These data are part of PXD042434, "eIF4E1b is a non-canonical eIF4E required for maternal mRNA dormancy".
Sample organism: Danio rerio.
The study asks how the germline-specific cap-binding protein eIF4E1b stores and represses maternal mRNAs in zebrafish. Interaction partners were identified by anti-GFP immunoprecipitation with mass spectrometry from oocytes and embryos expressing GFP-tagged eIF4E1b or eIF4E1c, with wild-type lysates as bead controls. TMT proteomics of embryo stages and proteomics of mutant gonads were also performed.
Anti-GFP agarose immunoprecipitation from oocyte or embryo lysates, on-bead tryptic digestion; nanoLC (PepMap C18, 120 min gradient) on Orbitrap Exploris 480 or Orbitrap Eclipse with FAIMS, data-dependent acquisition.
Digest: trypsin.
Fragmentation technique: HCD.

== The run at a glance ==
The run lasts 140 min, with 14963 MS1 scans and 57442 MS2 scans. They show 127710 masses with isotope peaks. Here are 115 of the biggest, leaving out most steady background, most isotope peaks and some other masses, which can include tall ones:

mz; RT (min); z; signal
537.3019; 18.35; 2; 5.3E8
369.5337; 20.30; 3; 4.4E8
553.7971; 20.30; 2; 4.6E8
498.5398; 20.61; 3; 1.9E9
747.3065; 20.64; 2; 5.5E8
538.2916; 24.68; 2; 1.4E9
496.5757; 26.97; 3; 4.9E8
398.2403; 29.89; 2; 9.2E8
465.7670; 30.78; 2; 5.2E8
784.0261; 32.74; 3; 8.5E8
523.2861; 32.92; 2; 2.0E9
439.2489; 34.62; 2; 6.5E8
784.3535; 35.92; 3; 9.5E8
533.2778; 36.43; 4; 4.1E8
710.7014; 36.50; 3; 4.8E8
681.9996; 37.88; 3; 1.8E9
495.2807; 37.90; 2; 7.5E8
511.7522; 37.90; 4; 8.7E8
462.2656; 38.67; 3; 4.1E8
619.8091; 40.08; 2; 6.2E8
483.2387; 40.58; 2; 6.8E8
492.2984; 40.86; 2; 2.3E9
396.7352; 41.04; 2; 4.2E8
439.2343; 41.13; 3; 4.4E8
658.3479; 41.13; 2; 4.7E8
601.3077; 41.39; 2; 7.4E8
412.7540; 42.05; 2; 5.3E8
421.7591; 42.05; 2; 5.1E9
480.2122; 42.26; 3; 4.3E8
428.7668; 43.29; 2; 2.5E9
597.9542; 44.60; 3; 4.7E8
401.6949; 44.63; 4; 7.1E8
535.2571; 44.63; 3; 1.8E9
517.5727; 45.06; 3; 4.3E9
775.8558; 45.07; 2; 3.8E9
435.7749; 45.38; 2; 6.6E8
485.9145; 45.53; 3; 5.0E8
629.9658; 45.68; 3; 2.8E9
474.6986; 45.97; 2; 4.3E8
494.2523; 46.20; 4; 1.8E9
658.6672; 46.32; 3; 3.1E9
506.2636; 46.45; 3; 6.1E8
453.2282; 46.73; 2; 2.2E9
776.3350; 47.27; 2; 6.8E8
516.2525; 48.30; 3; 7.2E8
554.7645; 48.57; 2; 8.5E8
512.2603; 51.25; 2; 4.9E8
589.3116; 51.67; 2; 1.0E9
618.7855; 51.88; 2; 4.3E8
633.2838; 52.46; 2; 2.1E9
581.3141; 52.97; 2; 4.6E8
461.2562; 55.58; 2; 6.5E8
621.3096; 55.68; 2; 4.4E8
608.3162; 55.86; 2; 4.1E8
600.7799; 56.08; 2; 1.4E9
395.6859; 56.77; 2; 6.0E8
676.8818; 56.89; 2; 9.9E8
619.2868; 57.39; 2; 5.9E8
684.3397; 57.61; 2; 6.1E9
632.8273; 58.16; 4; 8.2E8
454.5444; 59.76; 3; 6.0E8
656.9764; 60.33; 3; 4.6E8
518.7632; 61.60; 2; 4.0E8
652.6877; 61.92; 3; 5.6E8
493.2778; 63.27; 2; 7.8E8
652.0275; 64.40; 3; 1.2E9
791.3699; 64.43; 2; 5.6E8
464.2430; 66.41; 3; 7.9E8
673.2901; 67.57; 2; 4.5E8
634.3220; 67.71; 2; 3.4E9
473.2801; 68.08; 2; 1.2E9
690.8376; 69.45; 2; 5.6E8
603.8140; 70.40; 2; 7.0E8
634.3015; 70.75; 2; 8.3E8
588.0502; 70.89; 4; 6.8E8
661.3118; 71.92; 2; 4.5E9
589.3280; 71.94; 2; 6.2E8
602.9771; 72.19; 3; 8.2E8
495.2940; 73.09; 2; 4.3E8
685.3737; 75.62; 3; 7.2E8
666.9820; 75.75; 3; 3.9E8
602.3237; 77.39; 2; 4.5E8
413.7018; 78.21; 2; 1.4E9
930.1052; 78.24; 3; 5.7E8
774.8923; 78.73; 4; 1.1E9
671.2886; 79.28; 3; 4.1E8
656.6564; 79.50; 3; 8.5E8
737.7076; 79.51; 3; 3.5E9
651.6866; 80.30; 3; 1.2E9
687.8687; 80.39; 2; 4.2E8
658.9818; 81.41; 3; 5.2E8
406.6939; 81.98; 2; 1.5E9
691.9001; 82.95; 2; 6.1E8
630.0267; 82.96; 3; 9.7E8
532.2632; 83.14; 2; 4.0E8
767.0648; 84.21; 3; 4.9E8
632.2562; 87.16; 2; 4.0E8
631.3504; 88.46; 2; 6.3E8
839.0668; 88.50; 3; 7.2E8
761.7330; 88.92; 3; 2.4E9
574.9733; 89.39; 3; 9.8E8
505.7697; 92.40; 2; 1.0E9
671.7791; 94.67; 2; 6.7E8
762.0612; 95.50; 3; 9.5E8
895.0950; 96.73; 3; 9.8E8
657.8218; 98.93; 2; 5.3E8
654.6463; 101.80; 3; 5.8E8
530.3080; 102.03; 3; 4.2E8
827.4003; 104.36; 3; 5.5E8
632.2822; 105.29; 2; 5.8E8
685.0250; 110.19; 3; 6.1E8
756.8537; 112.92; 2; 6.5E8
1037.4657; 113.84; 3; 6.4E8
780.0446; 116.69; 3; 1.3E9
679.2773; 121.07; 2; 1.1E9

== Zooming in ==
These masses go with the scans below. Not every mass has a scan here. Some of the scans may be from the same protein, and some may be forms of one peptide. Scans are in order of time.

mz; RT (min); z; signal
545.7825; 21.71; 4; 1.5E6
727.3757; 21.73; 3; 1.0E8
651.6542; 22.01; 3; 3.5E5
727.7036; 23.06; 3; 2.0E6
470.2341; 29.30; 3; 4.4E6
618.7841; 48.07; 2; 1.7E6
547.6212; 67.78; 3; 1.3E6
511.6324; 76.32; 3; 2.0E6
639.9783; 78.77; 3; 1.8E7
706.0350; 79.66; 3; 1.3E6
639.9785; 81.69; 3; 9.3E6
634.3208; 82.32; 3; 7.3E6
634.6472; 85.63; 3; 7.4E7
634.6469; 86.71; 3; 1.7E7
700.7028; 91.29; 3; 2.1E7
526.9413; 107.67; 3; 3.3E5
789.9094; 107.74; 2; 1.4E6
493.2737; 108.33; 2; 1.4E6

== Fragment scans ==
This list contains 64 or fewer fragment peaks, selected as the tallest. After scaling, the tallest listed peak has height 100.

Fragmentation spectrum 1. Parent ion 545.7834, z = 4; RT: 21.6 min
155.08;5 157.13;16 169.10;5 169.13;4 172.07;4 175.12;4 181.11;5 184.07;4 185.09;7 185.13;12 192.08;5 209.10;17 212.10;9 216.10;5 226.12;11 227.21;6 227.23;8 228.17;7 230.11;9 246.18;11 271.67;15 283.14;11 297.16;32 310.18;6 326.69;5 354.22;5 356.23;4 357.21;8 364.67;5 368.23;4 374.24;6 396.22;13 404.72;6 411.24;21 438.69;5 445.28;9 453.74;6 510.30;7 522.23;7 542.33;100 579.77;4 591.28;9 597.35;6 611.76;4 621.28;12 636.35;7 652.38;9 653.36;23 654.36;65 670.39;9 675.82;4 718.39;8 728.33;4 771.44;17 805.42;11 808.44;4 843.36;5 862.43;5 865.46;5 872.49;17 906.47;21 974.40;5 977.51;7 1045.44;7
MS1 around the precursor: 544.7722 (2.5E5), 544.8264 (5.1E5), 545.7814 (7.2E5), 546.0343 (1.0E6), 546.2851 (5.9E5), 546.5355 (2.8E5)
Peptide candidates:
1) GSVKPAGGPGGGGGGSQTTQPAQVK [0.90]
Identified fragments: {"155.08": "internal GP", "169.10": "internal PA", "172.07": "internal GGG", "212.10": "internal GGP", "216.10": "internal SQ", "226.12": "b_3-H2O", "228.17": "y_2-H2O", "230.11": "internal QT", "246.18": "y_2", "271.67": "y_5^2", "283.14": "internal PAGG", "297.16": "internal QPA", "354.22": "b_4-H2O", "356.23": "y_3-H2O", "357.21": "y_3-NH3", "374.24": "y_3", "396.22": "internal PAQV", "404.72": "b_10^2", "445.28": "y_4", "542.33": "y_5", "636.35": "b_8-H2O", "653.36": "y_6-NH3", "654.36": "b_8", "670.39": "y_6", "771.44": "y_7", "865.46": "b_11", "872.49": "y_8"}
Probable second peptide in the scan: AHADPVAMDHSEAER/3 at m/z 545.91, with y_1 175.12, b_2 209.10, y_5 591.28, y_6 728.33, y_7 843.36, y_8 974.40, y_9 1045.44

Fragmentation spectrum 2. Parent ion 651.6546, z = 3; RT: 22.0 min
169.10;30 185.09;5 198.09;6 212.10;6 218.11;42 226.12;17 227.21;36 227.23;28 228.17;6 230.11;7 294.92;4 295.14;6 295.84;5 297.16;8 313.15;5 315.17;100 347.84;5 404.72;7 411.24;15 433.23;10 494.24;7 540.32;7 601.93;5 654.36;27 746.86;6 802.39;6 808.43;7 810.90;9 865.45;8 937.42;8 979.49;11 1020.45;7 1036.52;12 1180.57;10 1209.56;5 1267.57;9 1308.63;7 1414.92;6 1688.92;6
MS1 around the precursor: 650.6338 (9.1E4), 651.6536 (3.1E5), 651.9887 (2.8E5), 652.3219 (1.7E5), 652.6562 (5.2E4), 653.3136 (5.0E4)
Relative to scan 1, the neutral mass is about 227.16 Da lighter. Shared peaks include scan 1's b_8, b_10^2 and b_11. Shifted by that mass: that scan's y_4 to 218.11 (y_2 here), y_5 to 315.17 (y_3 here).
Peptide candidates:
1) GSVKPAGGPGGGGGGSQTTQPAQ [0.90]
Identified fragments: {"169.10": "internal PA", "212.10": "internal GGP", "218.11": "y_2", "226.12": "b_3-H2O", "228.17": "internal VK", "230.11": "internal QT", "297.16": "y_3-H2O", "315.17": "y_3", "404.72": "b_10^2", "433.23": "b_11^2", "540.32": "b_6", "654.36": "b_8", "746.86": "b_19-H2O^2", "808.43": "b_10", "810.90": "b_20-H2O^2", "865.45": "b_11", "979.49": "b_13", "1036.52": "b_14", "1180.57": "b_16", "1308.63": "b_17"}

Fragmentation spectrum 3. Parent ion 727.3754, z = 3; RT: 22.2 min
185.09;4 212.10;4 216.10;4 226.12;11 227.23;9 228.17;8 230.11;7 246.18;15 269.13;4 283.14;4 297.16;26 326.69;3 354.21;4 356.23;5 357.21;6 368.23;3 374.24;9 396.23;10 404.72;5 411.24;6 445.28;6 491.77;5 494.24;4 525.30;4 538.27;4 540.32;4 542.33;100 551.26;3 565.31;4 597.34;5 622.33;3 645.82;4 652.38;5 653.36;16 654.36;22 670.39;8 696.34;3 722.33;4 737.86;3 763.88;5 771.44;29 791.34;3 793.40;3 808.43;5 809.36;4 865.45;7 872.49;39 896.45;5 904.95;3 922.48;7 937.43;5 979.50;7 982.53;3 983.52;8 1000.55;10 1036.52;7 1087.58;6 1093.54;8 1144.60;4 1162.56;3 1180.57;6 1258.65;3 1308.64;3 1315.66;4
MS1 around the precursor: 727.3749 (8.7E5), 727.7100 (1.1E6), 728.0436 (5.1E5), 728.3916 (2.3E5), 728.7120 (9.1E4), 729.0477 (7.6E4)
Same neutral mass as scan 1, at another charge. Shared peaks include scan 1's b_11, y_2, y_3, y_4, y_5, y_6, y_7 and y_8.
Peptide candidates:
1) GSVKPAGGPGGGGGGSQTTQPAQVK [0.99]
Identified fragments: {"212.10": "internal GGP", "216.10": "internal SQ", "226.12": "b_3-H2O", "228.17": "y_2-H2O", "230.11": "internal QT", "246.18": "y_2", "269.13": "internal GGPG", "283.14": "internal PAGG", "297.16": "internal QPA", "354.21": "b_4-H2O", "356.23": "y_3-H2O", "357.21": "y_3-NH3", "374.24": "y_3", "396.23": "internal PAQV", "404.72": "b_10^2", "445.28": "y_4", "491.77": "y_9-H2O^2", "525.30": "y_5-NH3", "538.27": "b_15-H2O^2", "540.32": "b_6", "542.33": "y_5", "597.34": "b_7", "645.82": "b_17-H2O^2", "653.36": "y_6-NH3", "654.36": "b_8", "670.39": "y_6", "696.34": "b_18-H2O^2", "763.88": "y_17^2", "771.44": "y_7", "808.43": "b_10", "865.45": "b_11", "872.49": "y_8", "896.45": "y_21-NH3^2", "904.95": "y_21^2", "922.48": "b_12", "979.50": "b_13", "982.53": "y_9-H2O", "983.52": "y_9-NH3", "1000.55": "y_9", "1036.52": "b_14", "1087.58": "y_10", "1093.54": "b_15", "1144.60": "y_11", "1162.56": "b_16-H2O", "1180.57": "b_16", "1258.65": "y_13", "1308.64": "b_17", "1315.66": "y_14"}

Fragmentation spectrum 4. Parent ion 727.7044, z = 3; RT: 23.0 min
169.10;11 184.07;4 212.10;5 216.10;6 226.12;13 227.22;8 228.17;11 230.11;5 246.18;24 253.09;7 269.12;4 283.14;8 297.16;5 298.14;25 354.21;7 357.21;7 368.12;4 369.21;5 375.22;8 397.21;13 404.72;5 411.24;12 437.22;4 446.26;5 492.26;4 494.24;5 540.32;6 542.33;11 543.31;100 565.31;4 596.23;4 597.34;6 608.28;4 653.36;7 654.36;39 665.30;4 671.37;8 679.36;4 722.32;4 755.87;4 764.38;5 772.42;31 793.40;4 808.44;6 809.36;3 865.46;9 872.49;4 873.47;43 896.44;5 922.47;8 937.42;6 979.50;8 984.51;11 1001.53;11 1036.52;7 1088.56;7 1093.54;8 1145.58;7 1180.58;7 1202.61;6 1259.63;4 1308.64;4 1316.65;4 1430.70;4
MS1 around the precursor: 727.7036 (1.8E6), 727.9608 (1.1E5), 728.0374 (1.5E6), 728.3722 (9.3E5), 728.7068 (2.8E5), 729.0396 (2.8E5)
Compared with scan 1, this peptide measures about 0.99 Da heavier. Recurring here: scan 1's b_8, b_10^2, b_11 and y_2. Moved by the same mass: scan 1's y_3 to 375.22, y_4 to 446.26, y_5 to 543.31, y_6 to 671.37, y_7 to 772.42.
Peptide candidates:
1) GSVKPAGGPGGGGGGSQTTQPAQ(deam)VK [0.99]
Identified fragments: {"169.10": "internal PA", "212.10": "internal GGP", "216.10": "internal SQ", "226.12": "b_3-H2O", "228.17": "y_2-H2O", "230.11": "internal QT", "246.18": "y_2", "269.12": "internal GGPG", "283.14": "internal PAGG", "297.16": "internal QPA", "298.14": "internal PAQ(deam)", "354.21": "b_4-H2O", "357.21": "y_3-H2O", "375.22": "y_3", "397.21": "internal PAQ(deam)V", "404.72": "b_10^2", "437.22": "internal PAGGPG", "446.26": "y_4", "492.26": "y_9-H2O^2", "540.32": "b_6", "543.31": "y_5", "597.34": "b_7", "654.36": "b_8", "671.37": "y_6", "755.87": "b_19^2", "764.38": "y_17^2", "772.42": "y_7", "808.44": "b_10", "865.46": "b_11", "873.47": "y_8", "896.44": "y_21-H2O^2", "922.47": "b_12", "979.50": "b_13", "984.51": "y_9-NH3", "1001.53": "y_9", "1036.52": "b_14", "1088.56": "y_10", "1093.54": "b_15", "1145.58": "y_11", "1180.58": "b_16", "1202.61": "y_12", "1259.63": "y_13", "1308.64": "b_17", "1316.65": "y_14", "1430.70": "y_16"}

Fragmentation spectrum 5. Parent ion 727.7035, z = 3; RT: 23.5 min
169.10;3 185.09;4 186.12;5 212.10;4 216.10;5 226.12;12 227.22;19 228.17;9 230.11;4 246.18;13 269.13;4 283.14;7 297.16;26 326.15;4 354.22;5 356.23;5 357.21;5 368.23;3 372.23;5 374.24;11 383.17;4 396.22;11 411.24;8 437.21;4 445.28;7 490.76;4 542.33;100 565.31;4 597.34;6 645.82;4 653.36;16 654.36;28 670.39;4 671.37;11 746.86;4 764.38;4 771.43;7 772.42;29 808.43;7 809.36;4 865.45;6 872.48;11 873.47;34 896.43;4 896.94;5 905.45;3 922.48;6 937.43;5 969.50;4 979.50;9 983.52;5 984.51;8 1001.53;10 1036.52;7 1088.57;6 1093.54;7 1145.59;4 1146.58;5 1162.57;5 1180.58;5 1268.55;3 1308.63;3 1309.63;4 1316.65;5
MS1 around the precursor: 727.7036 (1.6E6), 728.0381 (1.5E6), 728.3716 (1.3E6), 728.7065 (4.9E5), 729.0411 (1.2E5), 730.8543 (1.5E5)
Same precursor as scan 4 and at about the same time. A modification may sit on another residue here, which would move the fragments between the two sites. Recurring here: that scan's y_6, y_7, y_8, y_9, y_10, y_11, y_14 and y_17^2.
Peptide candidates:
1) GSVKPAGGPGGGGGGSQTTQ(deam)PAQVK [0.85]
2) GSVKPAGGPGGGGGGSQ(deam)TTQPAQVK [0.05]
Identified fragments for the first candidate: {"169.10": "internal PA", "212.10": "internal GGP", "216.10": "internal SQ", "226.12": "b_3-H2O", "228.17": "y_2-H2O", "230.11": "internal QT", "246.18": "y_2", "269.13": "internal GGPG", "283.14": "internal PAGG", "297.16": "internal PAQ", "326.15": "internal PGGGG", "354.22": "b_4-H2O", "356.23": "y_3-H2O", "357.21": "y_3-NH3", "372.23": "b_4", "374.24": "y_3", "383.17": "internal PGGGGG", "396.22": "internal PAQV", "437.21": "internal PAGGPG", "445.28": "y_4", "542.33": "y_5", "597.34": "b_7", "645.82": "b_17-H2O^2", "654.36": "b_8", "671.37": "y_6", "746.86": "b_19-H2O^2", "764.38": "y_17^2", "772.42": "y_7", "808.43": "b_10", "865.45": "b_11", "873.47": "y_8", "896.43": "y_21-H2O^2", "896.94": "y_21-H2O^2 iso1", "922.48": "b_12", "969.50": "y_22^2", "979.50": "b_13", "983.52": "y_9-H2O", "984.51": "y_9-NH3", "1001.53": "y_9", "1036.52": "b_14", "1088.57": "y_10", "1093.54": "b_15", "1145.59": "y_11", "1146.58": "y_11 iso1", "1162.57": "b_16-H2O", "1180.58": "b_16", "1308.63": "b_17", "1309.63": "b_17 iso1", "1316.65": "y_14"}

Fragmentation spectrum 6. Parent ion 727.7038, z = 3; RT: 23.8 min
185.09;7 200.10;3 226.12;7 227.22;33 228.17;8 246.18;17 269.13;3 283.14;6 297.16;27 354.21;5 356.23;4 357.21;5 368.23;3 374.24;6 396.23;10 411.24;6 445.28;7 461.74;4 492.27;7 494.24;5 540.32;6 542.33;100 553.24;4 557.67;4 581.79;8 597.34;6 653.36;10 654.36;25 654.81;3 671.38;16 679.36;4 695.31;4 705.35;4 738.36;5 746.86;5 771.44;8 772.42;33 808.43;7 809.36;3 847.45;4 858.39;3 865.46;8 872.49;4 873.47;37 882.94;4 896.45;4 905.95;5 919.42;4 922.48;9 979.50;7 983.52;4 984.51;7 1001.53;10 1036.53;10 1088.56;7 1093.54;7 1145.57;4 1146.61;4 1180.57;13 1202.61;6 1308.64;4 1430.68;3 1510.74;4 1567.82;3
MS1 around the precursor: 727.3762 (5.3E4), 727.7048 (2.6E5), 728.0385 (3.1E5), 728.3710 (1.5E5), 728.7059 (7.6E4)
The same precursor as scan 5 and at about the same time. Recurring here: scan 5's y_4, y_5, y_6, y_7, y_8, y_9, y_10 and y_11.
Peptide candidates:
1) GSVKPAGGPGGGGGGSQTTQ(deam)PAQVK [0.99]
Identified fragments: {"200.10": "internal AQ", "226.12": "b_3-H2O", "228.17": "y_2-H2O", "246.18": "y_2", "269.13": "internal GGPG", "283.14": "internal PAGG", "297.16": "internal PAQ", "354.21": "b_4-H2O", "356.23": "y_3-H2O", "357.21": "y_3-NH3", "374.24": "y_3", "396.23": "internal PAQV", "445.28": "y_4", "461.74": "b_12^2", "492.27": "y_9-H2O^2", "540.32": "b_6", "542.33": "y_5", "581.79": "b_16-H2O^2", "597.34": "b_7", "654.36": "b_8", "654.81": "b_17^2", "671.38": "y_6", "705.35": "b_18^2", "746.86": "b_19-H2O^2", "772.42": "y_7", "808.43": "b_10", "847.45": "b_11-H2O", "865.46": "b_11", "873.47": "y_8", "896.45": "y_21-H2O^2", "922.48": "b_12", "979.50": "b_13", "983.52": "y_9-H2O", "984.51": "y_9-NH3", "1001.53": "y_9", "1036.53": "b_14", "1088.56": "y_10", "1093.54": "b_15", "1145.57": "y_11", "1180.57": "b_16", "1202.61": "y_12", "1308.64": "b_17", "1430.68": "y_16", "1510.74": "b_19"}

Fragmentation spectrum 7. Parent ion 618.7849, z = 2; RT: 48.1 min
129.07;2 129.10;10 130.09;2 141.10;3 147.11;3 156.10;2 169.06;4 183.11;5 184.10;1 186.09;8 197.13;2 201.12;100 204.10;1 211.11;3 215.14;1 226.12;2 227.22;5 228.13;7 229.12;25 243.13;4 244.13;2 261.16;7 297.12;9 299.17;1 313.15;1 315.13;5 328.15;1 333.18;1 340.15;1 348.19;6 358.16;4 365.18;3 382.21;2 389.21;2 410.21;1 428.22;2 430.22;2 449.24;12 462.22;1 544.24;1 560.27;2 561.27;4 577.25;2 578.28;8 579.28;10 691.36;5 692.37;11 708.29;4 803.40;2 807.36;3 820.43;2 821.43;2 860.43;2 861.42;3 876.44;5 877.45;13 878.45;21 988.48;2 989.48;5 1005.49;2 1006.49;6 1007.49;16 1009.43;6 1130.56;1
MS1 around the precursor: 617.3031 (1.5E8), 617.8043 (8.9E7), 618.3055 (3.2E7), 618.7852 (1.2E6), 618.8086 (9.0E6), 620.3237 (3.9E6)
Peptide candidates:
1) VQMAVMDEADK [0.90]
Identified fragments: {"129.10": "y_1-H2O", "130.09": "y_1-NH3", "147.11": "y_1", "211.11": "b_2-NH3", "228.13": "b_2", "244.13": "y_2-H2O", "333.18": "y_3", "462.22": "y_4", "577.25": "y_5", "708.29": "y_6", "807.36": "y_7", "1009.43": "y_9"}
Probable second peptide in the scan: DLEGQIETSNK/2 at m/z 617.30, with b_2 229.12, y_2 261.16, y_3 348.19, b_3 358.16, y_4 449.24, y_5 578.28, y_6 691.36, y_8 876.44, y_9 1005.49

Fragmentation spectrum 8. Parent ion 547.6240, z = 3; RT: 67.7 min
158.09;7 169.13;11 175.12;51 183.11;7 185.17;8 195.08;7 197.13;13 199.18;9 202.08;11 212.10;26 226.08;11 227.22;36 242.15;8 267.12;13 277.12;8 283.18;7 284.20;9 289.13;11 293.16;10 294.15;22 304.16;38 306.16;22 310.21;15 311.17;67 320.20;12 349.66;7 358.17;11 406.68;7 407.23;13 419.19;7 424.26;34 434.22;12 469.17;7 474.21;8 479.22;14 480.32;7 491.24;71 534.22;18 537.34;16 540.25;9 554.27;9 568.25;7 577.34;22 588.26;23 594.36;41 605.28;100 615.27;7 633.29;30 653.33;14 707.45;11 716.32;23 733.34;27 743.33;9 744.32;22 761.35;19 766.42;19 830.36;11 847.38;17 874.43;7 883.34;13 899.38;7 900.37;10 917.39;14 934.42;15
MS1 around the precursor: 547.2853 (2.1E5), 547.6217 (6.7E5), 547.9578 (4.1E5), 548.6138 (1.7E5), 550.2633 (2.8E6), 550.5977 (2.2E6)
Peptide candidates:
1) NPVILGLSNQNGQMR [0.99]
Identified fragments: {"158.09": "y_1-NH3", "169.13": "internal PV-CO", "175.12": "y_1", "195.08": "b_2-NH3", "197.13": "internal PV", "202.08": "internal SN", "212.10": "b_2", "283.18": "a_3", "284.20": "internal ILG", "289.13": "y_2-NH3", "293.16": "b_3-H2O", "294.15": "b_3-NH3", "306.16": "y_2", "310.21": "internal PVI", "311.17": "b_3", "407.23": "b_4-NH3", "424.26": "b_4", "434.22": "y_3", "474.21": "y_4-NH3", "480.32": "internal PVILG", "491.24": "y_4", "537.34": "b_5", "577.34": "b_6-NH3", "588.26": "y_5-NH3", "594.36": "b_6", "605.28": "y_5", "707.45": "b_7", "716.32": "y_6-NH3", "733.34": "y_6", "830.36": "y_7-NH3", "847.38": "y_7", "917.39": "y_8-NH3", "934.42": "y_8"}

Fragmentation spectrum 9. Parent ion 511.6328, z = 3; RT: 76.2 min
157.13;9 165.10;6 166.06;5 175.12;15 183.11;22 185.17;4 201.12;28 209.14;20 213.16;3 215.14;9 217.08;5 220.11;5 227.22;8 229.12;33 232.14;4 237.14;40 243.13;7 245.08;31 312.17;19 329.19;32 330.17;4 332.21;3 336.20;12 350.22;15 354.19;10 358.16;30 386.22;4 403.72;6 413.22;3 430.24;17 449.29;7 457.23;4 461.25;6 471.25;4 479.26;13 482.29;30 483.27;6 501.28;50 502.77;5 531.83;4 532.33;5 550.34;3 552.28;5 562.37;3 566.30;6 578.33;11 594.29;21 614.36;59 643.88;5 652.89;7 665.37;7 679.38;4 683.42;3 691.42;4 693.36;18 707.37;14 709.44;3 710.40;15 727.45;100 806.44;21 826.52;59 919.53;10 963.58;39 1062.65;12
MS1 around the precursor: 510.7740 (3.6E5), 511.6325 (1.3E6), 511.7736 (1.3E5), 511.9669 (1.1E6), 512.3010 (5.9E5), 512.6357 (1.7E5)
Peptide candidates:
1) LDEIVHVIIATPGR [0.99]
Identified fragments: {"165.10": "y_3^2", "175.12": "y_1", "185.17": "internal IV-CO", "201.12": "a_2", "209.14": "internal VH-CO", "213.16": "internal IV", "215.14": "internal EI-CO", "217.08": "internal DE-CO", "229.12": "b_2", "232.14": "y_2", "237.14": "internal VH", "243.13": "internal EI", "245.08": "internal DE", "312.17": "y_3-NH3", "329.19": "y_3", "330.17": "a_3", "336.20": "internal VHV", "350.22": "internal IVH", "354.19": "b_6^2", "358.16": "b_3", "403.72": "b_7^2", "413.22": "y_4-NH3", "430.24": "y_4", "449.29": "internal IVHV", "457.23": "internal DEIV", "471.25": "b_4", "479.26": "internal EIVH", "482.29": "y_9^2", "483.27": "y_5-H2O", "501.28": "y_5", "531.83": "y_10^2", "532.33": "y_10^2 iso1", "614.36": "y_6", "643.88": "y_12-H2O^2", "652.89": "y_12^2", "679.38": "a_6", "707.37": "b_6", "709.44": "y_7-H2O", "710.40": "y_13^2", "727.45": "y_7", "806.44": "b_7", "826.52": "y_8", "919.53": "b_8", "963.58": "y_9", "1062.65": "y_10"}

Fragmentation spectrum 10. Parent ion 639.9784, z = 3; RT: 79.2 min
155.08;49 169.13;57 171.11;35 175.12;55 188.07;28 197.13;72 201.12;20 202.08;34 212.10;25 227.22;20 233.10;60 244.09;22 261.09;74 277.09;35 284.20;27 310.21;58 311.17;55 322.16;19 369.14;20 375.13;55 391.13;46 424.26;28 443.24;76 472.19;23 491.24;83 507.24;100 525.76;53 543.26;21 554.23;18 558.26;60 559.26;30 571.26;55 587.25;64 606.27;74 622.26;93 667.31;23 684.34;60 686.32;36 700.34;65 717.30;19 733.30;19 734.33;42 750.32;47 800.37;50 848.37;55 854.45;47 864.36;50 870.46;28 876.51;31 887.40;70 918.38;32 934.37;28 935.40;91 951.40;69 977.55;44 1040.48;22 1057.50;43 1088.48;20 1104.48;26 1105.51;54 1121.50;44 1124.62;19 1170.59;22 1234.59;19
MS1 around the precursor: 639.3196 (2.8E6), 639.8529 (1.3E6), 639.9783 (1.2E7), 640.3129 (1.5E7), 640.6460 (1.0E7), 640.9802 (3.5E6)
Peptide candidates:
1) MENPVILGLSNQN(deam)GQM(ox)R [0.99]
Identified fragments: {"175.12": "y_1", "233.10": "a_2", "261.09": "b_2", "284.20": "internal ILG", "310.21": "internal PVI", "311.17": "internal NPV", "322.16": "y_2", "375.13": "b_3", "424.26": "internal NPVI", "443.24": "y_4-CH4SO", "472.19": "b_4", "507.24": "y_4", "543.26": "a_5", "554.23": "b_5-NH3", "558.26": "y_5-CH4SO", "571.26": "b_5", "622.26": "y_5", "667.31": "b_6-NH3", "684.34": "b_6", "686.32": "y_6-CH4SO", "733.30": "y_6-NH3", "750.32": "y_6", "800.37": "y_7-CH4SO", "854.45": "b_8", "864.36": "y_7", "887.40": "y_8-CH4SO", "934.37": "y_8-NH3", "951.40": "y_8", "1057.50": "y_10-CH4SO", "1104.48": "y_10-NH3", "1121.50": "y_10", "1170.59": "y_11-CH4SO", "1234.59": "y_11"}

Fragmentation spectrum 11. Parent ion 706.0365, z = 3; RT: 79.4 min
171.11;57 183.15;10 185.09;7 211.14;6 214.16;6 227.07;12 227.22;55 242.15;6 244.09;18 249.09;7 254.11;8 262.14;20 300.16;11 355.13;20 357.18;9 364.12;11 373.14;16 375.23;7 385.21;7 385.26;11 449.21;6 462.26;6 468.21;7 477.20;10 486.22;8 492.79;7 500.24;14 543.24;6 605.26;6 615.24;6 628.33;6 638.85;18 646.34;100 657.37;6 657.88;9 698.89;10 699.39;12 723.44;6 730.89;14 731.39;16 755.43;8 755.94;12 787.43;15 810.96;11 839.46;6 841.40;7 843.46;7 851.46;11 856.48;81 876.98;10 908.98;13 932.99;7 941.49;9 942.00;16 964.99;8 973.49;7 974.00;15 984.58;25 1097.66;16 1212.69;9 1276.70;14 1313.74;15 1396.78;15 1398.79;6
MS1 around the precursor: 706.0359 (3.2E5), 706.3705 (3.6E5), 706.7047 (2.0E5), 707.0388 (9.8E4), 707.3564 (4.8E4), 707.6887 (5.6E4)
Peptide candidates:
1) GIEDQLM(ox)TDIKPIPSSIDK [0.99]
Identified fragments: {"171.11": "b_2", "183.15": "internal PI-CO", "185.09": "internal PS", "211.14": "internal PI", "214.16": "internal QL-CO", "242.15": "internal QL", "244.09": "internal DQ", "249.09": "internal M(ox)T", "262.14": "y_2", "300.16": "b_3", "355.13": "internal EDQ-H2O", "357.18": "internal DQL", "364.12": "internal M(ox)TD", "373.14": "internal EDQ", "375.23": "y_3", "385.21": "internal IPSS", "462.26": "y_4", "477.20": "internal LM(ox)TD", "486.22": "internal IEDQ", "492.79": "y_9^2", "500.24": "internal PSSID", "543.24": "b_5", "628.33": "y_6-H2O", "646.34": "y_6", "657.37": "y_12^2", "657.88": "y_12^2 iso1", "698.89": "y_13-CH4SO^2", "699.39": "y_13-CH4SO^2 iso1", "730.89": "y_13^2", "731.39": "y_13^2 iso1", "755.43": "y_14-CH4SO^2", "755.94": "y_14-CH4SO^2 iso1", "787.43": "y_14^2", "851.46": "y_15^2", "856.48": "y_8", "876.98": "y_16-CH4SO^2", "908.98": "y_16^2", "941.49": "y_17-CH4SO^2", "942.00": "y_17-CH4SO^2 iso1", "964.99": "y_17-NH3^2", "973.49": "y_17^2", "974.00": "y_17^2 iso1", "984.58": "y_9", "1097.66": "y_10", "1212.69": "y_11", "1313.74": "y_12", "1396.78": "y_13-CH4SO"}

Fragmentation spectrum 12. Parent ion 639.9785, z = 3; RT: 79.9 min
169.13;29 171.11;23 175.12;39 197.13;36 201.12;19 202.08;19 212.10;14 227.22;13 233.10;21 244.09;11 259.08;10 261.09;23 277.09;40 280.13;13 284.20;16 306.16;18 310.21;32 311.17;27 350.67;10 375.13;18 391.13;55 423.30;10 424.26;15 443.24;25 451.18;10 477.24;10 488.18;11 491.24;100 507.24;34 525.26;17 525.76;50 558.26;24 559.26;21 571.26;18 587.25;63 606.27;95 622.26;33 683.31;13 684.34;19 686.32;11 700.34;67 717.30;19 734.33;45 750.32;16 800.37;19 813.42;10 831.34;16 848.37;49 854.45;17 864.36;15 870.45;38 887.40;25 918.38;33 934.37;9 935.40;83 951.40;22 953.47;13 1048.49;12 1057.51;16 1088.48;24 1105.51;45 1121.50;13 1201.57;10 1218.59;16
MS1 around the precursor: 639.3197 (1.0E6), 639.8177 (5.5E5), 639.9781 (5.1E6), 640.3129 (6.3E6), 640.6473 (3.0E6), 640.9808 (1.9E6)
Against scan 8, this peptide measures about 277.06 Da heavier. Shared peaks include scan 8's y_1, y_2 and y_4.
Peptide candidates:
1) M(ox)ENPVILGLSNQN(deam)GQMR [0.99]
Identified fragments: {"169.13": "internal PV-CO", "171.11": "internal LG", "175.12": "y_1", "197.13": "internal PV", "201.12": "internal LS", "202.08": "internal SN", "212.10": "internal NP", "244.09": "internal EN", "259.08": "b_2-H2O", "277.09": "b_2", "284.20": "internal ILG", "306.16": "y_2", "310.21": "internal PVI", "311.17": "internal NPV", "391.13": "b_3", "423.30": "internal PVIL", "424.26": "internal NPVI", "488.18": "b_4", "491.24": "y_4", "559.26": "a_5", "587.25": "b_5", "606.27": "y_5", "683.31": "b_6-NH3", "700.34": "b_6", "717.30": "y_6-NH3", "734.33": "y_6", "813.42": "b_7", "831.34": "y_7-NH3", "848.37": "y_7", "870.45": "b_8", "918.38": "y_8-NH3", "935.40": "y_8", "1048.49": "y_9", "1088.48": "y_10-NH3", "1105.51": "y_10", "1201.57": "y_11-NH3", "1218.59": "y_11"}

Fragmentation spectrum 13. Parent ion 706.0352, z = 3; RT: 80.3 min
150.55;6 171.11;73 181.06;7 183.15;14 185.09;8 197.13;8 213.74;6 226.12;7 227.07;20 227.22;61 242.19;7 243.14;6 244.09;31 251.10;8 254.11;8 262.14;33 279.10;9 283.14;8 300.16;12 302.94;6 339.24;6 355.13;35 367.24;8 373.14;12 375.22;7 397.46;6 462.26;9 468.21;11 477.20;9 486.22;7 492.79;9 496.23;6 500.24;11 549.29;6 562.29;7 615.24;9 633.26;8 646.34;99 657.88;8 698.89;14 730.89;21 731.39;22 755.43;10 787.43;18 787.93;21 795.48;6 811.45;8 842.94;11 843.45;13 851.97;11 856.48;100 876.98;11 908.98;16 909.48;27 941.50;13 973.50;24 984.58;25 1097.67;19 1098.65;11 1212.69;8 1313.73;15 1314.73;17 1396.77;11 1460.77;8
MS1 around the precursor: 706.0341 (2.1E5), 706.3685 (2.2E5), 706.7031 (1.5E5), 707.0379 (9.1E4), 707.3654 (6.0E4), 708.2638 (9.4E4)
The same precursor as scan 11. Shared peaks include that scan's y_9^2, y_10, y_11, y_12, y_13^2, y_14^2, y_16^2 and y_17^2.
Peptide candidates:
1) GIEDQLM(ox)TDIKPIPSSIDK [0.99]
Identified fragments: {"171.11": "b_2", "185.09": "internal PS", "242.19": "internal IK", "243.14": "internal IE", "244.09": "internal DQ", "262.14": "y_2", "300.16": "b_3", "339.24": "internal IKP", "355.13": "internal EDQ-H2O", "373.14": "internal EDQ", "375.22": "y_3", "462.26": "y_4", "477.20": "internal LM(ox)TD", "486.22": "internal IEDQ", "492.79": "y_9^2", "500.24": "internal PSSID", "549.29": "y_5", "646.34": "y_6", "698.89": "y_13-CH4SO^2", "730.89": "y_13^2", "731.39": "y_13^2 iso1", "755.43": "y_14-CH4SO^2", "787.43": "y_14^2", "787.93": "y_14^2 iso1", "842.94": "y_15-NH3^2", "843.45": "y_15-NH3^2 iso1", "856.48": "y_8", "876.98": "y_16-CH4SO^2", "908.98": "y_16^2", "909.48": "y_16^2 iso1", "941.50": "y_17-CH4SO^2", "973.50": "y_17^2", "984.58": "y_9", "1097.67": "y_10", "1212.69": "y_11", "1313.73": "y_12", "1314.73": "y_12 iso1", "1396.77": "y_13-CH4SO", "1460.77": "y_13"}

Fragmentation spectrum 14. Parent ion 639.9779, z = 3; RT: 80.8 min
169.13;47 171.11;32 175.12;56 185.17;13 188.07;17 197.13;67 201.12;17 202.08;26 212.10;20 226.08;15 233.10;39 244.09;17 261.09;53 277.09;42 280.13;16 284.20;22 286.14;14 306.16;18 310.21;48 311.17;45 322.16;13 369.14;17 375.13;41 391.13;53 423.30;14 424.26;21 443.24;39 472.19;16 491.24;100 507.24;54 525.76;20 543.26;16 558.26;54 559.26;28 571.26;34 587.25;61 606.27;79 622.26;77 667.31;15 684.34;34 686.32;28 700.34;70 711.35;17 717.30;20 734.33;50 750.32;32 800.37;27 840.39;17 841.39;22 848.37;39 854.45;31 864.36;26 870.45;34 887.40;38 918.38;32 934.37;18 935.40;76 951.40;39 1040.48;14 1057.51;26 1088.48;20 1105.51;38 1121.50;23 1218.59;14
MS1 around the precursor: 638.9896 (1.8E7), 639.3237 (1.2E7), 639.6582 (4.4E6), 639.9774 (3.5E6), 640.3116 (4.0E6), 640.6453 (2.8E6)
Same precursor as scan 12. Shared peaks include scan 12's y_2, y_4, y_5, y_6, y_7, y_8, y_10 and y_11.
Peptide candidates:
1) M(ox)ENPVILGLSNQN(deam)GQMR [0.90]
2) MENP(ox)VILGLSNQN(deam)GQMR [0.05]
Identified fragments for the first candidate: {"175.12": "y_1", "277.09": "b_2", "284.20": "internal ILG", "306.16": "y_2", "310.21": "internal PVI", "311.17": "internal NPV", "391.13": "b_3", "423.30": "internal PVIL", "424.26": "internal NPVI", "491.24": "y_4", "559.26": "a_5", "587.25": "b_5", "606.27": "y_5", "700.34": "b_6", "717.30": "y_6-NH3", "734.33": "y_6", "848.37": "y_7", "918.38": "y_8-NH3", "935.40": "y_8", "1088.48": "y_10-NH3", "1105.51": "y_10", "1218.59": "y_11"}

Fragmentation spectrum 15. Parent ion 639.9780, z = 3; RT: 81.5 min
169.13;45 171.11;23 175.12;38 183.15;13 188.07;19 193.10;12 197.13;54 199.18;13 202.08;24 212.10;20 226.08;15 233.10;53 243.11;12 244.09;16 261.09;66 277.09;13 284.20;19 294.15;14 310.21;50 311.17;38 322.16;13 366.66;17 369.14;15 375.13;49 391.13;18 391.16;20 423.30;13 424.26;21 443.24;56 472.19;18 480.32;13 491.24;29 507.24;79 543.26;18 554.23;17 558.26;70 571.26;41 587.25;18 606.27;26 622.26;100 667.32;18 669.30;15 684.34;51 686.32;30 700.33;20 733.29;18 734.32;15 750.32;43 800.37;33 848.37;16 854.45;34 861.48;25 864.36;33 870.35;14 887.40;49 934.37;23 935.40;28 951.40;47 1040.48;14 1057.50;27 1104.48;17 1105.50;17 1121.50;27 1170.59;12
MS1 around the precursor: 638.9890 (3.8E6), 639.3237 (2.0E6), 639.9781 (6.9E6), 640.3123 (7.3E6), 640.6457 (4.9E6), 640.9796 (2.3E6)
Same precursor as scan 10, but 2 min later. Shared peaks include that scan's y_1, y_2, y_4, y_5, y_6, y_7, y_8 and y_10.
Peptide candidates:
1) MENPVILGLSNQN(deam)GQM(ox)R [0.99]
Identified fragments: {"169.13": "internal PV-CO", "171.11": "internal LG", "175.12": "y_1", "197.13": "internal PV", "202.08": "internal SN", "212.10": "internal NP", "226.08": "internal EN-H2O", "233.10": "a_2", "243.11": "internal NQ", "244.09": "internal EN", "261.09": "b_2", "284.20": "internal ILG", "310.21": "internal PVI", "311.17": "internal NPV", "322.16": "y_2", "375.13": "b_3", "423.30": "internal PVIL", "424.26": "internal NPVI", "443.24": "y_4-CH4SO", "472.19": "b_4", "480.32": "internal PVILG", "507.24": "y_4", "543.26": "a_5", "554.23": "b_5-NH3", "558.26": "y_5-CH4SO", "571.26": "b_5", "622.26": "y_5", "667.32": "b_6-NH3", "684.34": "b_6", "686.32": "y_6-CH4SO", "733.29": "y_6-NH3", "750.32": "y_6", "800.37": "y_7-CH4SO", "854.45": "b_8", "864.36": "y_7", "887.40": "y_8-CH4SO", "934.37": "y_8-NH3", "951.40": "y_8", "1057.50": "y_10-CH4SO", "1104.48": "y_10-NH3", "1121.50": "y_10", "1170.59": "y_11-CH4SO"}

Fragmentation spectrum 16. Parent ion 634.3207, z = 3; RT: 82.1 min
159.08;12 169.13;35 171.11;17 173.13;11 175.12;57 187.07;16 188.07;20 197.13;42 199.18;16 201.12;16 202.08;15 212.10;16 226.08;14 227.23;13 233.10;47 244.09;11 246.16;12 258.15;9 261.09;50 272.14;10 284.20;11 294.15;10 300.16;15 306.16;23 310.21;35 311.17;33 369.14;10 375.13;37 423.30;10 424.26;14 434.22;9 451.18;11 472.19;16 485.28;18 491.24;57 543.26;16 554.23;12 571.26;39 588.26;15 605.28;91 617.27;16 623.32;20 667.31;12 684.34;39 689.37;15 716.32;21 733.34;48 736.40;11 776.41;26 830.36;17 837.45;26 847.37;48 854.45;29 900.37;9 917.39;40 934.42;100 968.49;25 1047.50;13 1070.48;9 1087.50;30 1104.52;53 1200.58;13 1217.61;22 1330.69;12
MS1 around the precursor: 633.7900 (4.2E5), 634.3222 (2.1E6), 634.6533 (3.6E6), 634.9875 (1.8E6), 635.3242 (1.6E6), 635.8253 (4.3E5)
Compared with scan 8, this peptide measures about 260.09 Da heavier. Shared peaks include scan 8's y_1, y_2, y_3, y_4, y_5, y_6 and y_8. Moved by the same mass: scan 8's b_2 to 472.19 (b_4 here), b_3 to 571.26 (b_5 here), b_4 to 684.34 (b_6 here), b_6 to 854.45 (b_8 here).
Peptide candidates:
1) MENPVILGLSNQNGQMR [0.99]
Identified fragments: {"169.13": "internal PV-CO", "171.11": "internal LG", "173.13": "internal LS-CO", "175.12": "y_1", "197.13": "internal PV", "201.12": "internal LS", "202.08": "internal SN", "212.10": "internal NP", "226.08": "internal EN-H2O", "233.10": "a_2", "244.09": "internal EN", "258.15": "internal GLS", "261.09": "b_2", "284.20": "internal ILG", "306.16": "y_2", "310.21": "internal PVI", "311.17": "internal NPV", "375.13": "b_3", "423.30": "internal PVIL", "424.26": "internal NPVI", "434.22": "y_3", "472.19": "b_4", "491.24": "y_4", "543.26": "a_5", "554.23": "b_5-NH3", "571.26": "b_5", "588.26": "y_5-NH3", "605.28": "y_5", "667.31": "b_6-NH3", "684.34": "b_6", "716.32": "y_6-NH3", "733.34": "y_6", "830.36": "y_7-NH3", "854.45": "b_8", "917.39": "y_8-NH3", "934.42": "y_8", "1047.50": "y_9", "1087.50": "y_10-NH3", "1104.52": "y_10", "1200.58": "y_11-NH3", "1217.61": "y_11", "1330.69": "y_12"}

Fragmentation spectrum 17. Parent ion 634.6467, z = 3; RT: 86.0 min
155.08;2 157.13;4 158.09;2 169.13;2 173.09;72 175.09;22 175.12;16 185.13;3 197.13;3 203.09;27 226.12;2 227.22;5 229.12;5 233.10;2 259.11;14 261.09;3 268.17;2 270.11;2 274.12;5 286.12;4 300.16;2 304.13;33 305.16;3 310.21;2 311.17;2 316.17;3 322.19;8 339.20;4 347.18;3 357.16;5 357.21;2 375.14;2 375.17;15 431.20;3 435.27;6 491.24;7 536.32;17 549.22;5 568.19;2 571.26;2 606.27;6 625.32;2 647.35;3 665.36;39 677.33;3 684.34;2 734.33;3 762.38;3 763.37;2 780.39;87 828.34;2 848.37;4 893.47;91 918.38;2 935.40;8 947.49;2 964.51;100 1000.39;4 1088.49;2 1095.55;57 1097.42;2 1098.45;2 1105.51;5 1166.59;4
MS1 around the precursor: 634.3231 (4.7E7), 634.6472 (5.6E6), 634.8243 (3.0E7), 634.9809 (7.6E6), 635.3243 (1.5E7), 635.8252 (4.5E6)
Compared with scan 16, this peptide measures about 0.98 Da heavier. Shared peaks include scan 16's b_2, b_3, b_5, b_6, y_1 and y_4. Shifted by that mass: that scan's y_5 to 606.27, y_6 to 734.33, y_8 to 935.40, y_10 to 1105.51.
Peptide candidates:
1) MENPVILGLSNQN(deam)GQMR [0.99]
Identified fragments: {"158.09": "y_1-NH3", "175.12": "y_1", "233.10": "a_2", "261.09": "b_2", "310.21": "internal PVI", "311.17": "internal NPV", "375.14": "b_3", "491.24": "y_4", "571.26": "b_5", "606.27": "y_5", "684.34": "b_6", "734.33": "y_6", "780.39": "b_7-NH3", "848.37": "y_7", "918.38": "y_8-NH3", "935.40": "y_8", "1088.49": "y_10-NH3", "1105.51": "y_10"}

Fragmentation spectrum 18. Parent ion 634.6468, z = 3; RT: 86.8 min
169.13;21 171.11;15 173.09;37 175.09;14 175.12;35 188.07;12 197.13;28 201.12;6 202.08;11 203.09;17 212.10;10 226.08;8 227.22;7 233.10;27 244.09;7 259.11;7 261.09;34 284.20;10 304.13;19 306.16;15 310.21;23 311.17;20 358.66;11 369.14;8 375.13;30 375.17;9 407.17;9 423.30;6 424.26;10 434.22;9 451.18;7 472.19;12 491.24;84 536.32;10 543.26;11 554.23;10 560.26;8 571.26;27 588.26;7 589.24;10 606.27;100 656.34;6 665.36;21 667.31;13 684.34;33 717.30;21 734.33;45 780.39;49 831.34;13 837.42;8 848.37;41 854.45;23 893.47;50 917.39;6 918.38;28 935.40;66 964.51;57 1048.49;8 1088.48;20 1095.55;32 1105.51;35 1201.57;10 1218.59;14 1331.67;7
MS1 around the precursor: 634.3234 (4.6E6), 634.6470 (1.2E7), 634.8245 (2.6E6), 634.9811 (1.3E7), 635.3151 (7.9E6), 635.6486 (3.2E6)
Same precursor as scan 17. Shared peaks include scan 17's b_6, y_1, y_4, y_5, y_6, y_7, y_8 and y_10.
Peptide candidates:
1) MENPVILGLSNQN(deam)GQMR [0.99]
Identified fragments: {"169.13": "internal PV-CO", "171.11": "internal LG", "175.12": "y_1", "197.13": "internal PV", "201.12": "internal LS", "202.08": "internal SN", "212.10": "internal NP", "226.08": "internal EN-H2O", "233.10": "a_2", "244.09": "internal EN", "261.09": "b_2", "284.20": "internal ILG", "306.16": "y_2", "310.21": "internal PVI", "311.17": "internal NPV", "375.13": "b_3", "423.30": "internal PVIL", "424.26": "internal NPVI", "434.22": "y_3", "472.19": "b_4", "491.24": "y_4", "543.26": "a_5", "554.23": "b_5-NH3", "571.26": "b_5", "589.24": "y_5-NH3", "606.27": "y_5", "656.34": "a_6", "667.31": "b_6-NH3", "684.34": "b_6", "717.30": "y_6-NH3", "734.33": "y_6", "780.39": "b_7-NH3", "831.34": "y_7-NH3", "837.42": "b_8-NH3", "848.37": "y_7", "854.45": "b_8", "917.39": "y_8-H2O", "918.38": "y_8-NH3", "935.40": "y_8", "1048.49": "y_9", "1088.48": "y_10-NH3", "1105.51": "y_10", "1201.57": "y_11-NH3", "1218.59": "y_11", "1331.67": "y_12"}

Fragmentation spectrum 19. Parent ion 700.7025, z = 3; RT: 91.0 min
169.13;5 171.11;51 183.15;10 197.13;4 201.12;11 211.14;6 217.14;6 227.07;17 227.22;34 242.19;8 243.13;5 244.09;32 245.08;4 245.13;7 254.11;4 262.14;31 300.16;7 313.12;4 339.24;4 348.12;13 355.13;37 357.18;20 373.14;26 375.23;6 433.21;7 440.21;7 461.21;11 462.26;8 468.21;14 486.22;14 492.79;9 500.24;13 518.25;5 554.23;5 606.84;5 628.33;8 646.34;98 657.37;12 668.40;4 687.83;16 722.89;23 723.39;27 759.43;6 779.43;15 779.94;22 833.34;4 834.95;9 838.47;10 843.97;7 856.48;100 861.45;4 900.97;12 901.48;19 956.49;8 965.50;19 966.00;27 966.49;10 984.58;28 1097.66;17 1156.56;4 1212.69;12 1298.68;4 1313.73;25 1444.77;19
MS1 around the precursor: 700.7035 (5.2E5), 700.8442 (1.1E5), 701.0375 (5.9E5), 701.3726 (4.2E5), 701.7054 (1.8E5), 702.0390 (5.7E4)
Against scan 13, the neutral mass is about 16.00 Da lighter. Shared peaks include scan 13's y_4, y_6, y_8, y_9, y_9^2, y_10, y_11 and y_12. Moved by the same mass, divided by the ion's charge: scan 13's y_13 to 1444.77, y_13^2 to 722.89, y_14^2 to 779.43, y_16^2 to 900.97, y_17^2 to 965.50.
Peptide candidates:
1) GIEDQLMTDIKPIPSSIDK [0.99]
Identified fragments: {"171.11": "b_2", "183.15": "internal PI-CO", "201.12": "internal SI", "211.14": "internal PI", "217.14": "internal LM-CO", "227.07": "internal ED-H2O", "242.19": "internal IK", "243.13": "internal IE", "244.09": "internal DQ", "245.08": "internal ED", "245.13": "internal LM", "262.14": "y_2", "300.16": "b_3", "339.24": "internal IKP", "348.12": "internal MTD", "355.13": "internal EDQ-H2O", "357.18": "internal DQL", "373.14": "internal EDQ", "375.23": "y_3", "461.21": "internal LMTD", "462.26": "y_4", "486.22": "internal IEDQ", "492.79": "y_9^2", "500.24": "internal PSSID", "606.84": "y_11^2", "628.33": "y_6-H2O", "646.34": "y_6", "657.37": "y_12^2", "722.89": "y_13^2", "723.39": "y_13^2 iso1", "759.43": "y_7", "779.43": "y_14^2", "779.94": "y_14^2 iso1", "834.95": "y_15-NH3^2", "838.47": "y_8-H2O", "856.48": "y_8", "900.97": "y_16^2", "901.48": "y_16^2 iso1", "956.49": "y_17-H2O^2", "965.50": "y_17^2", "966.00": "y_17^2 iso1", "984.58": "y_9", "1097.66": "y_10", "1212.69": "y_11", "1313.73": "y_12", "1444.77": "y_13"}

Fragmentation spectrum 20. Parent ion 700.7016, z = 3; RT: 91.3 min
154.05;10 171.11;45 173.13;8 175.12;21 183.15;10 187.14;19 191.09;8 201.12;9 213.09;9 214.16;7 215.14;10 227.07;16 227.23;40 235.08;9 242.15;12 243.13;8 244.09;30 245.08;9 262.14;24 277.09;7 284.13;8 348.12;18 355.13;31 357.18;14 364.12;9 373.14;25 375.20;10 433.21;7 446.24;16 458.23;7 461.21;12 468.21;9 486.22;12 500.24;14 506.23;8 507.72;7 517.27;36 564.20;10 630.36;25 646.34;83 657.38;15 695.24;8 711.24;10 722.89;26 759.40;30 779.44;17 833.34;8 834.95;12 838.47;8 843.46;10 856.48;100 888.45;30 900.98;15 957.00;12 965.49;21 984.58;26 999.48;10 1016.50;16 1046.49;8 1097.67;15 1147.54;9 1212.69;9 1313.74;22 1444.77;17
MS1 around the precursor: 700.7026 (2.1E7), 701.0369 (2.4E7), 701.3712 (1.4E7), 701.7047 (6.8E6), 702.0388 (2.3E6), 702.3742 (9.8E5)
Same precursor as scan 19 and at about the same time. Recurring here: scan 19's y_11, y_12, y_12^2, y_13, y_13^2, y_14^2, y_16^2 and y_17^2.
Peptide candidates:
1) GIEDQLMTDIKPIPSSIDK [0.99]
Identified fragments: {"171.11": "b_2", "173.13": "internal SI-CO", "201.12": "internal SI", "214.16": "internal QL-CO", "215.14": "internal IE-CO", "227.07": "internal ED-H2O", "242.15": "internal QL", "243.13": "internal IE", "244.09": "internal DQ", "245.08": "internal ED", "262.14": "y_2", "348.12": "internal MTD", "355.13": "internal EDQ-H2O", "357.18": "internal DQL", "373.14": "internal EDQ", "461.21": "internal LMTD", "486.22": "internal IEDQ", "500.24": "internal PSSID", "646.34": "y_6", "657.38": "y_12^2", "722.89": "y_13^2", "779.44": "y_14^2", "834.95": "y_15-NH3^2", "838.47": "y_8-H2O", "843.46": "y_15^2", "856.48": "y_8", "900.98": "y_16^2", "965.49": "y_17^2", "984.58": "y_9", "1097.67": "y_10", "1212.69": "y_11", "1313.74": "y_12", "1444.77": "y_13"}

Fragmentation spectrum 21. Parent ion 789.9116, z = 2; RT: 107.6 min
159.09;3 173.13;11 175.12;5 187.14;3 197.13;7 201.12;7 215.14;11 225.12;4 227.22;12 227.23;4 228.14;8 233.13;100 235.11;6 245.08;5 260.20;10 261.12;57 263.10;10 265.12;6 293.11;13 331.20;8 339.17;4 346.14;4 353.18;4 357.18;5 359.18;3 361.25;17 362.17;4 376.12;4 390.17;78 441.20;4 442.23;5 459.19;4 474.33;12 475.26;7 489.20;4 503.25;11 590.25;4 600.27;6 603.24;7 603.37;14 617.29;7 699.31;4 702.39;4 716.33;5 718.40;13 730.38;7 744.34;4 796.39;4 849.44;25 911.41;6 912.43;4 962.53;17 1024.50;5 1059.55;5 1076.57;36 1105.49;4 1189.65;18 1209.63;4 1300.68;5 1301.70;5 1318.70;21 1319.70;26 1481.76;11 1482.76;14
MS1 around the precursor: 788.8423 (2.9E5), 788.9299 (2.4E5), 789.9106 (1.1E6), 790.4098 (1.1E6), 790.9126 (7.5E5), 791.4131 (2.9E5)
Peptide candidates:
1) PYEINLMDELTLK [0.99]
Identified fragments: {"187.14": "internal LT-CO", "197.13": "internal LT-H2O", "215.14": "internal LT", "228.14": "internal IN", "233.13": "a_2", "245.08": "internal DE", "260.20": "y_2", "261.12": "b_2", "265.12": "internal YE-CO", "293.11": "internal YE", "339.17": "internal EIN-H2O", "357.18": "internal EIN", "359.18": "internal NLM", "361.25": "y_3", "362.17": "a_3", "376.12": "internal MDE", "390.17": "b_3", "474.33": "y_4", "475.26": "a_4", "489.20": "internal LMDE", "503.25": "b_4", "600.27": "b_5-NH3", "603.37": "y_5", "617.29": "b_5", "702.39": "a_6", "718.40": "y_6", "730.38": "b_6", "849.44": "y_7", "962.53": "y_8", "1059.55": "y_9-NH3", "1076.57": "y_9", "1105.49": "b_9", "1189.65": "y_10", "1300.68": "y_11-H2O", "1301.70": "y_11-H2O iso1", "1318.70": "y_11", "1319.70": "y_11 iso1", "1481.76": "y_12", "1482.76": "y_12 iso1"}

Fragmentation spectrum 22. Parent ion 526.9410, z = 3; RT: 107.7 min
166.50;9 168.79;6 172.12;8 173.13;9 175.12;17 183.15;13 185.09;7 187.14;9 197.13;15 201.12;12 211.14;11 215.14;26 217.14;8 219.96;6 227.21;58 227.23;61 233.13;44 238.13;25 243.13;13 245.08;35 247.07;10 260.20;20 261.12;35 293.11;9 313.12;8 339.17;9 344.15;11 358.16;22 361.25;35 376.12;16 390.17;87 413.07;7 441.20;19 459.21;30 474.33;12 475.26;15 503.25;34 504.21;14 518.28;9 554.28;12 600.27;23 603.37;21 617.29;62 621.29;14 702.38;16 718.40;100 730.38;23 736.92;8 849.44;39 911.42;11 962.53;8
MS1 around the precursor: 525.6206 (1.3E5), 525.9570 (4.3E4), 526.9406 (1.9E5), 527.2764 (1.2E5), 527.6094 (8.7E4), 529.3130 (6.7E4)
The same neutral mass as scan 21, at another charge and at about the same time. Shared peaks include scan 21's b_6, y_2, y_3, y_4, y_5, y_6, y_7 and y_8.
Peptide candidates:
1) PYEINLMDELTLK [0.99]
Identified fragments: {"187.14": "internal LT-CO", "197.13": "internal LT-H2O", "215.14": "internal LT", "233.13": "a_2", "243.13": "internal EI", "245.08": "internal DE", "247.07": "internal MD", "260.20": "y_2", "261.12": "b_2", "293.11": "internal YE", "358.16": "internal DEL", "361.25": "y_3", "376.12": "internal MDE", "390.17": "b_3", "459.21": "internal DELT", "474.33": "y_4", "475.26": "a_4", "503.25": "b_4", "600.27": "b_5-NH3", "603.37": "y_5", "617.29": "b_5", "702.38": "a_6", "718.40": "y_6", "730.38": "b_6", "849.44": "y_7", "962.53": "y_8"}

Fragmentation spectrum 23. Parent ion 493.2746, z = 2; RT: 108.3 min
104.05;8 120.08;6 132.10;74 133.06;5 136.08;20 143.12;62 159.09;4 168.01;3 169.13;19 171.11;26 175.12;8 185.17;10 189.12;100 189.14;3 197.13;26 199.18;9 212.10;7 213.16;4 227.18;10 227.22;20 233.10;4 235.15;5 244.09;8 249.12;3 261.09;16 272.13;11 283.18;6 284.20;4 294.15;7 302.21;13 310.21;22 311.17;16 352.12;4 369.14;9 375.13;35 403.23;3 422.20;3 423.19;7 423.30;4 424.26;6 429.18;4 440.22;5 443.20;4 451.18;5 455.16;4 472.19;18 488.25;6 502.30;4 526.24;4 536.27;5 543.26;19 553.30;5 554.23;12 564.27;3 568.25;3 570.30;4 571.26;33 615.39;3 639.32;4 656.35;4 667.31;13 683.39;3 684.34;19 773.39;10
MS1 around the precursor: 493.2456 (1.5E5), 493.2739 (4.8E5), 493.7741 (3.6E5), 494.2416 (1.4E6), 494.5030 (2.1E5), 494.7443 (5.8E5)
Against scan 16, this peptide measures about 915.41 Da lighter. The peaks in common include that scan's b_2, b_3, b_4, b_5 and b_6. Shifted by that mass: scan 16's y_9 to 132.10 (y_1 here), y_10 to 189.12 (y_2 here), y_11 to 302.21 (y_3 here).
Peptide candidates:
1) MENPVILGL [0.99]
Identified fragments: {"104.05": "imm M", "132.10": "y_1", "169.13": "internal PV-CO", "171.11": "y_2-H2O", "185.17": "internal VI-CO", "189.12": "y_2", "197.13": "internal PV", "199.18": "internal IL-CO", "212.10": "internal NP", "213.16": "internal VI", "227.18": "internal IL", "233.10": "a_2", "244.09": "internal EN", "261.09": "b_2", "284.20": "y_3-H2O", "302.21": "y_3", "310.21": "internal PVI", "311.17": "internal NPV", "375.13": "b_3", "423.30": "internal PVIL", "424.26": "internal NPVI", "440.22": "internal ENPV", "455.16": "b_4-NH3", "472.19": "b_4", "543.26": "a_5", "554.23": "b_5-NH3", "571.26": "b_5", "656.35": "a_6", "667.31": "b_6-NH3", "684.34": "b_6"}

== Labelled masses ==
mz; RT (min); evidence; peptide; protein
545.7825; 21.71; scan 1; GSVKPAGGPGGGGGGSQTTQPAQVK; ddx6
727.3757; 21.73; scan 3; GSVKPAGGPGGGGGGSQTTQPAQVK; ddx6
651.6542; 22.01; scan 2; GSVKPAGGPGGGGGGSQTTQPAQ; ddx6
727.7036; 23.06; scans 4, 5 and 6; GSVKPAGGPGGGGGGSQTTQ(deam)PAQVK; ddx6
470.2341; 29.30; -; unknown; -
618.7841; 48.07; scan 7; VQMAVMDEADK; a variant or close relative of ddx6
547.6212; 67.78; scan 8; NPVILGLSNQNGQMR; ddx6
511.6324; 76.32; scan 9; LDEIVHVIIATPGR; a variant or close relative of ddx6
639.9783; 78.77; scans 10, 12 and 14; MENPVILGLSNQN(deam)GQM(ox)R; ddx6
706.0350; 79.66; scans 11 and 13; GIEDQLM(ox)TDIKPIPSSIDK; a variant or close relative of ddx6
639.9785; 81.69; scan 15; MENPVILGLSNQN(deam)GQM(ox)R; ddx6
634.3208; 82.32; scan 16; MENPVILGLSNQNGQMR; ddx6
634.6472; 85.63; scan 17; MENPVILGLSNQN(deam)GQMR; ddx6
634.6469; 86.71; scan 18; MENPVILGLSNQN(deam)GQMR; ddx6
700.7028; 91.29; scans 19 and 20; GIEDQLMTDIKPIPSSIDK; a variant or close relative of ddx6
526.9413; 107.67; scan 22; PYEINLMDELTLK; a variant or close relative of ddx6
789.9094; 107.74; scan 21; PYEINLMDELTLK; a variant or close relative of ddx6
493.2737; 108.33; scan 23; MENPVILGL; ddx6

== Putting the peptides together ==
- Scans 1, 2, 3, 4, 5, 6, 7, 8, 9, 10, 11, 12, 13, 14, 15, 16, 17, 18, 19, 20, 21, 22 and 23: 9 peptides of Probable ATP-dependent RNA helicase DDX6 (ddx6, A0AC58HUN9) or of its close relatives.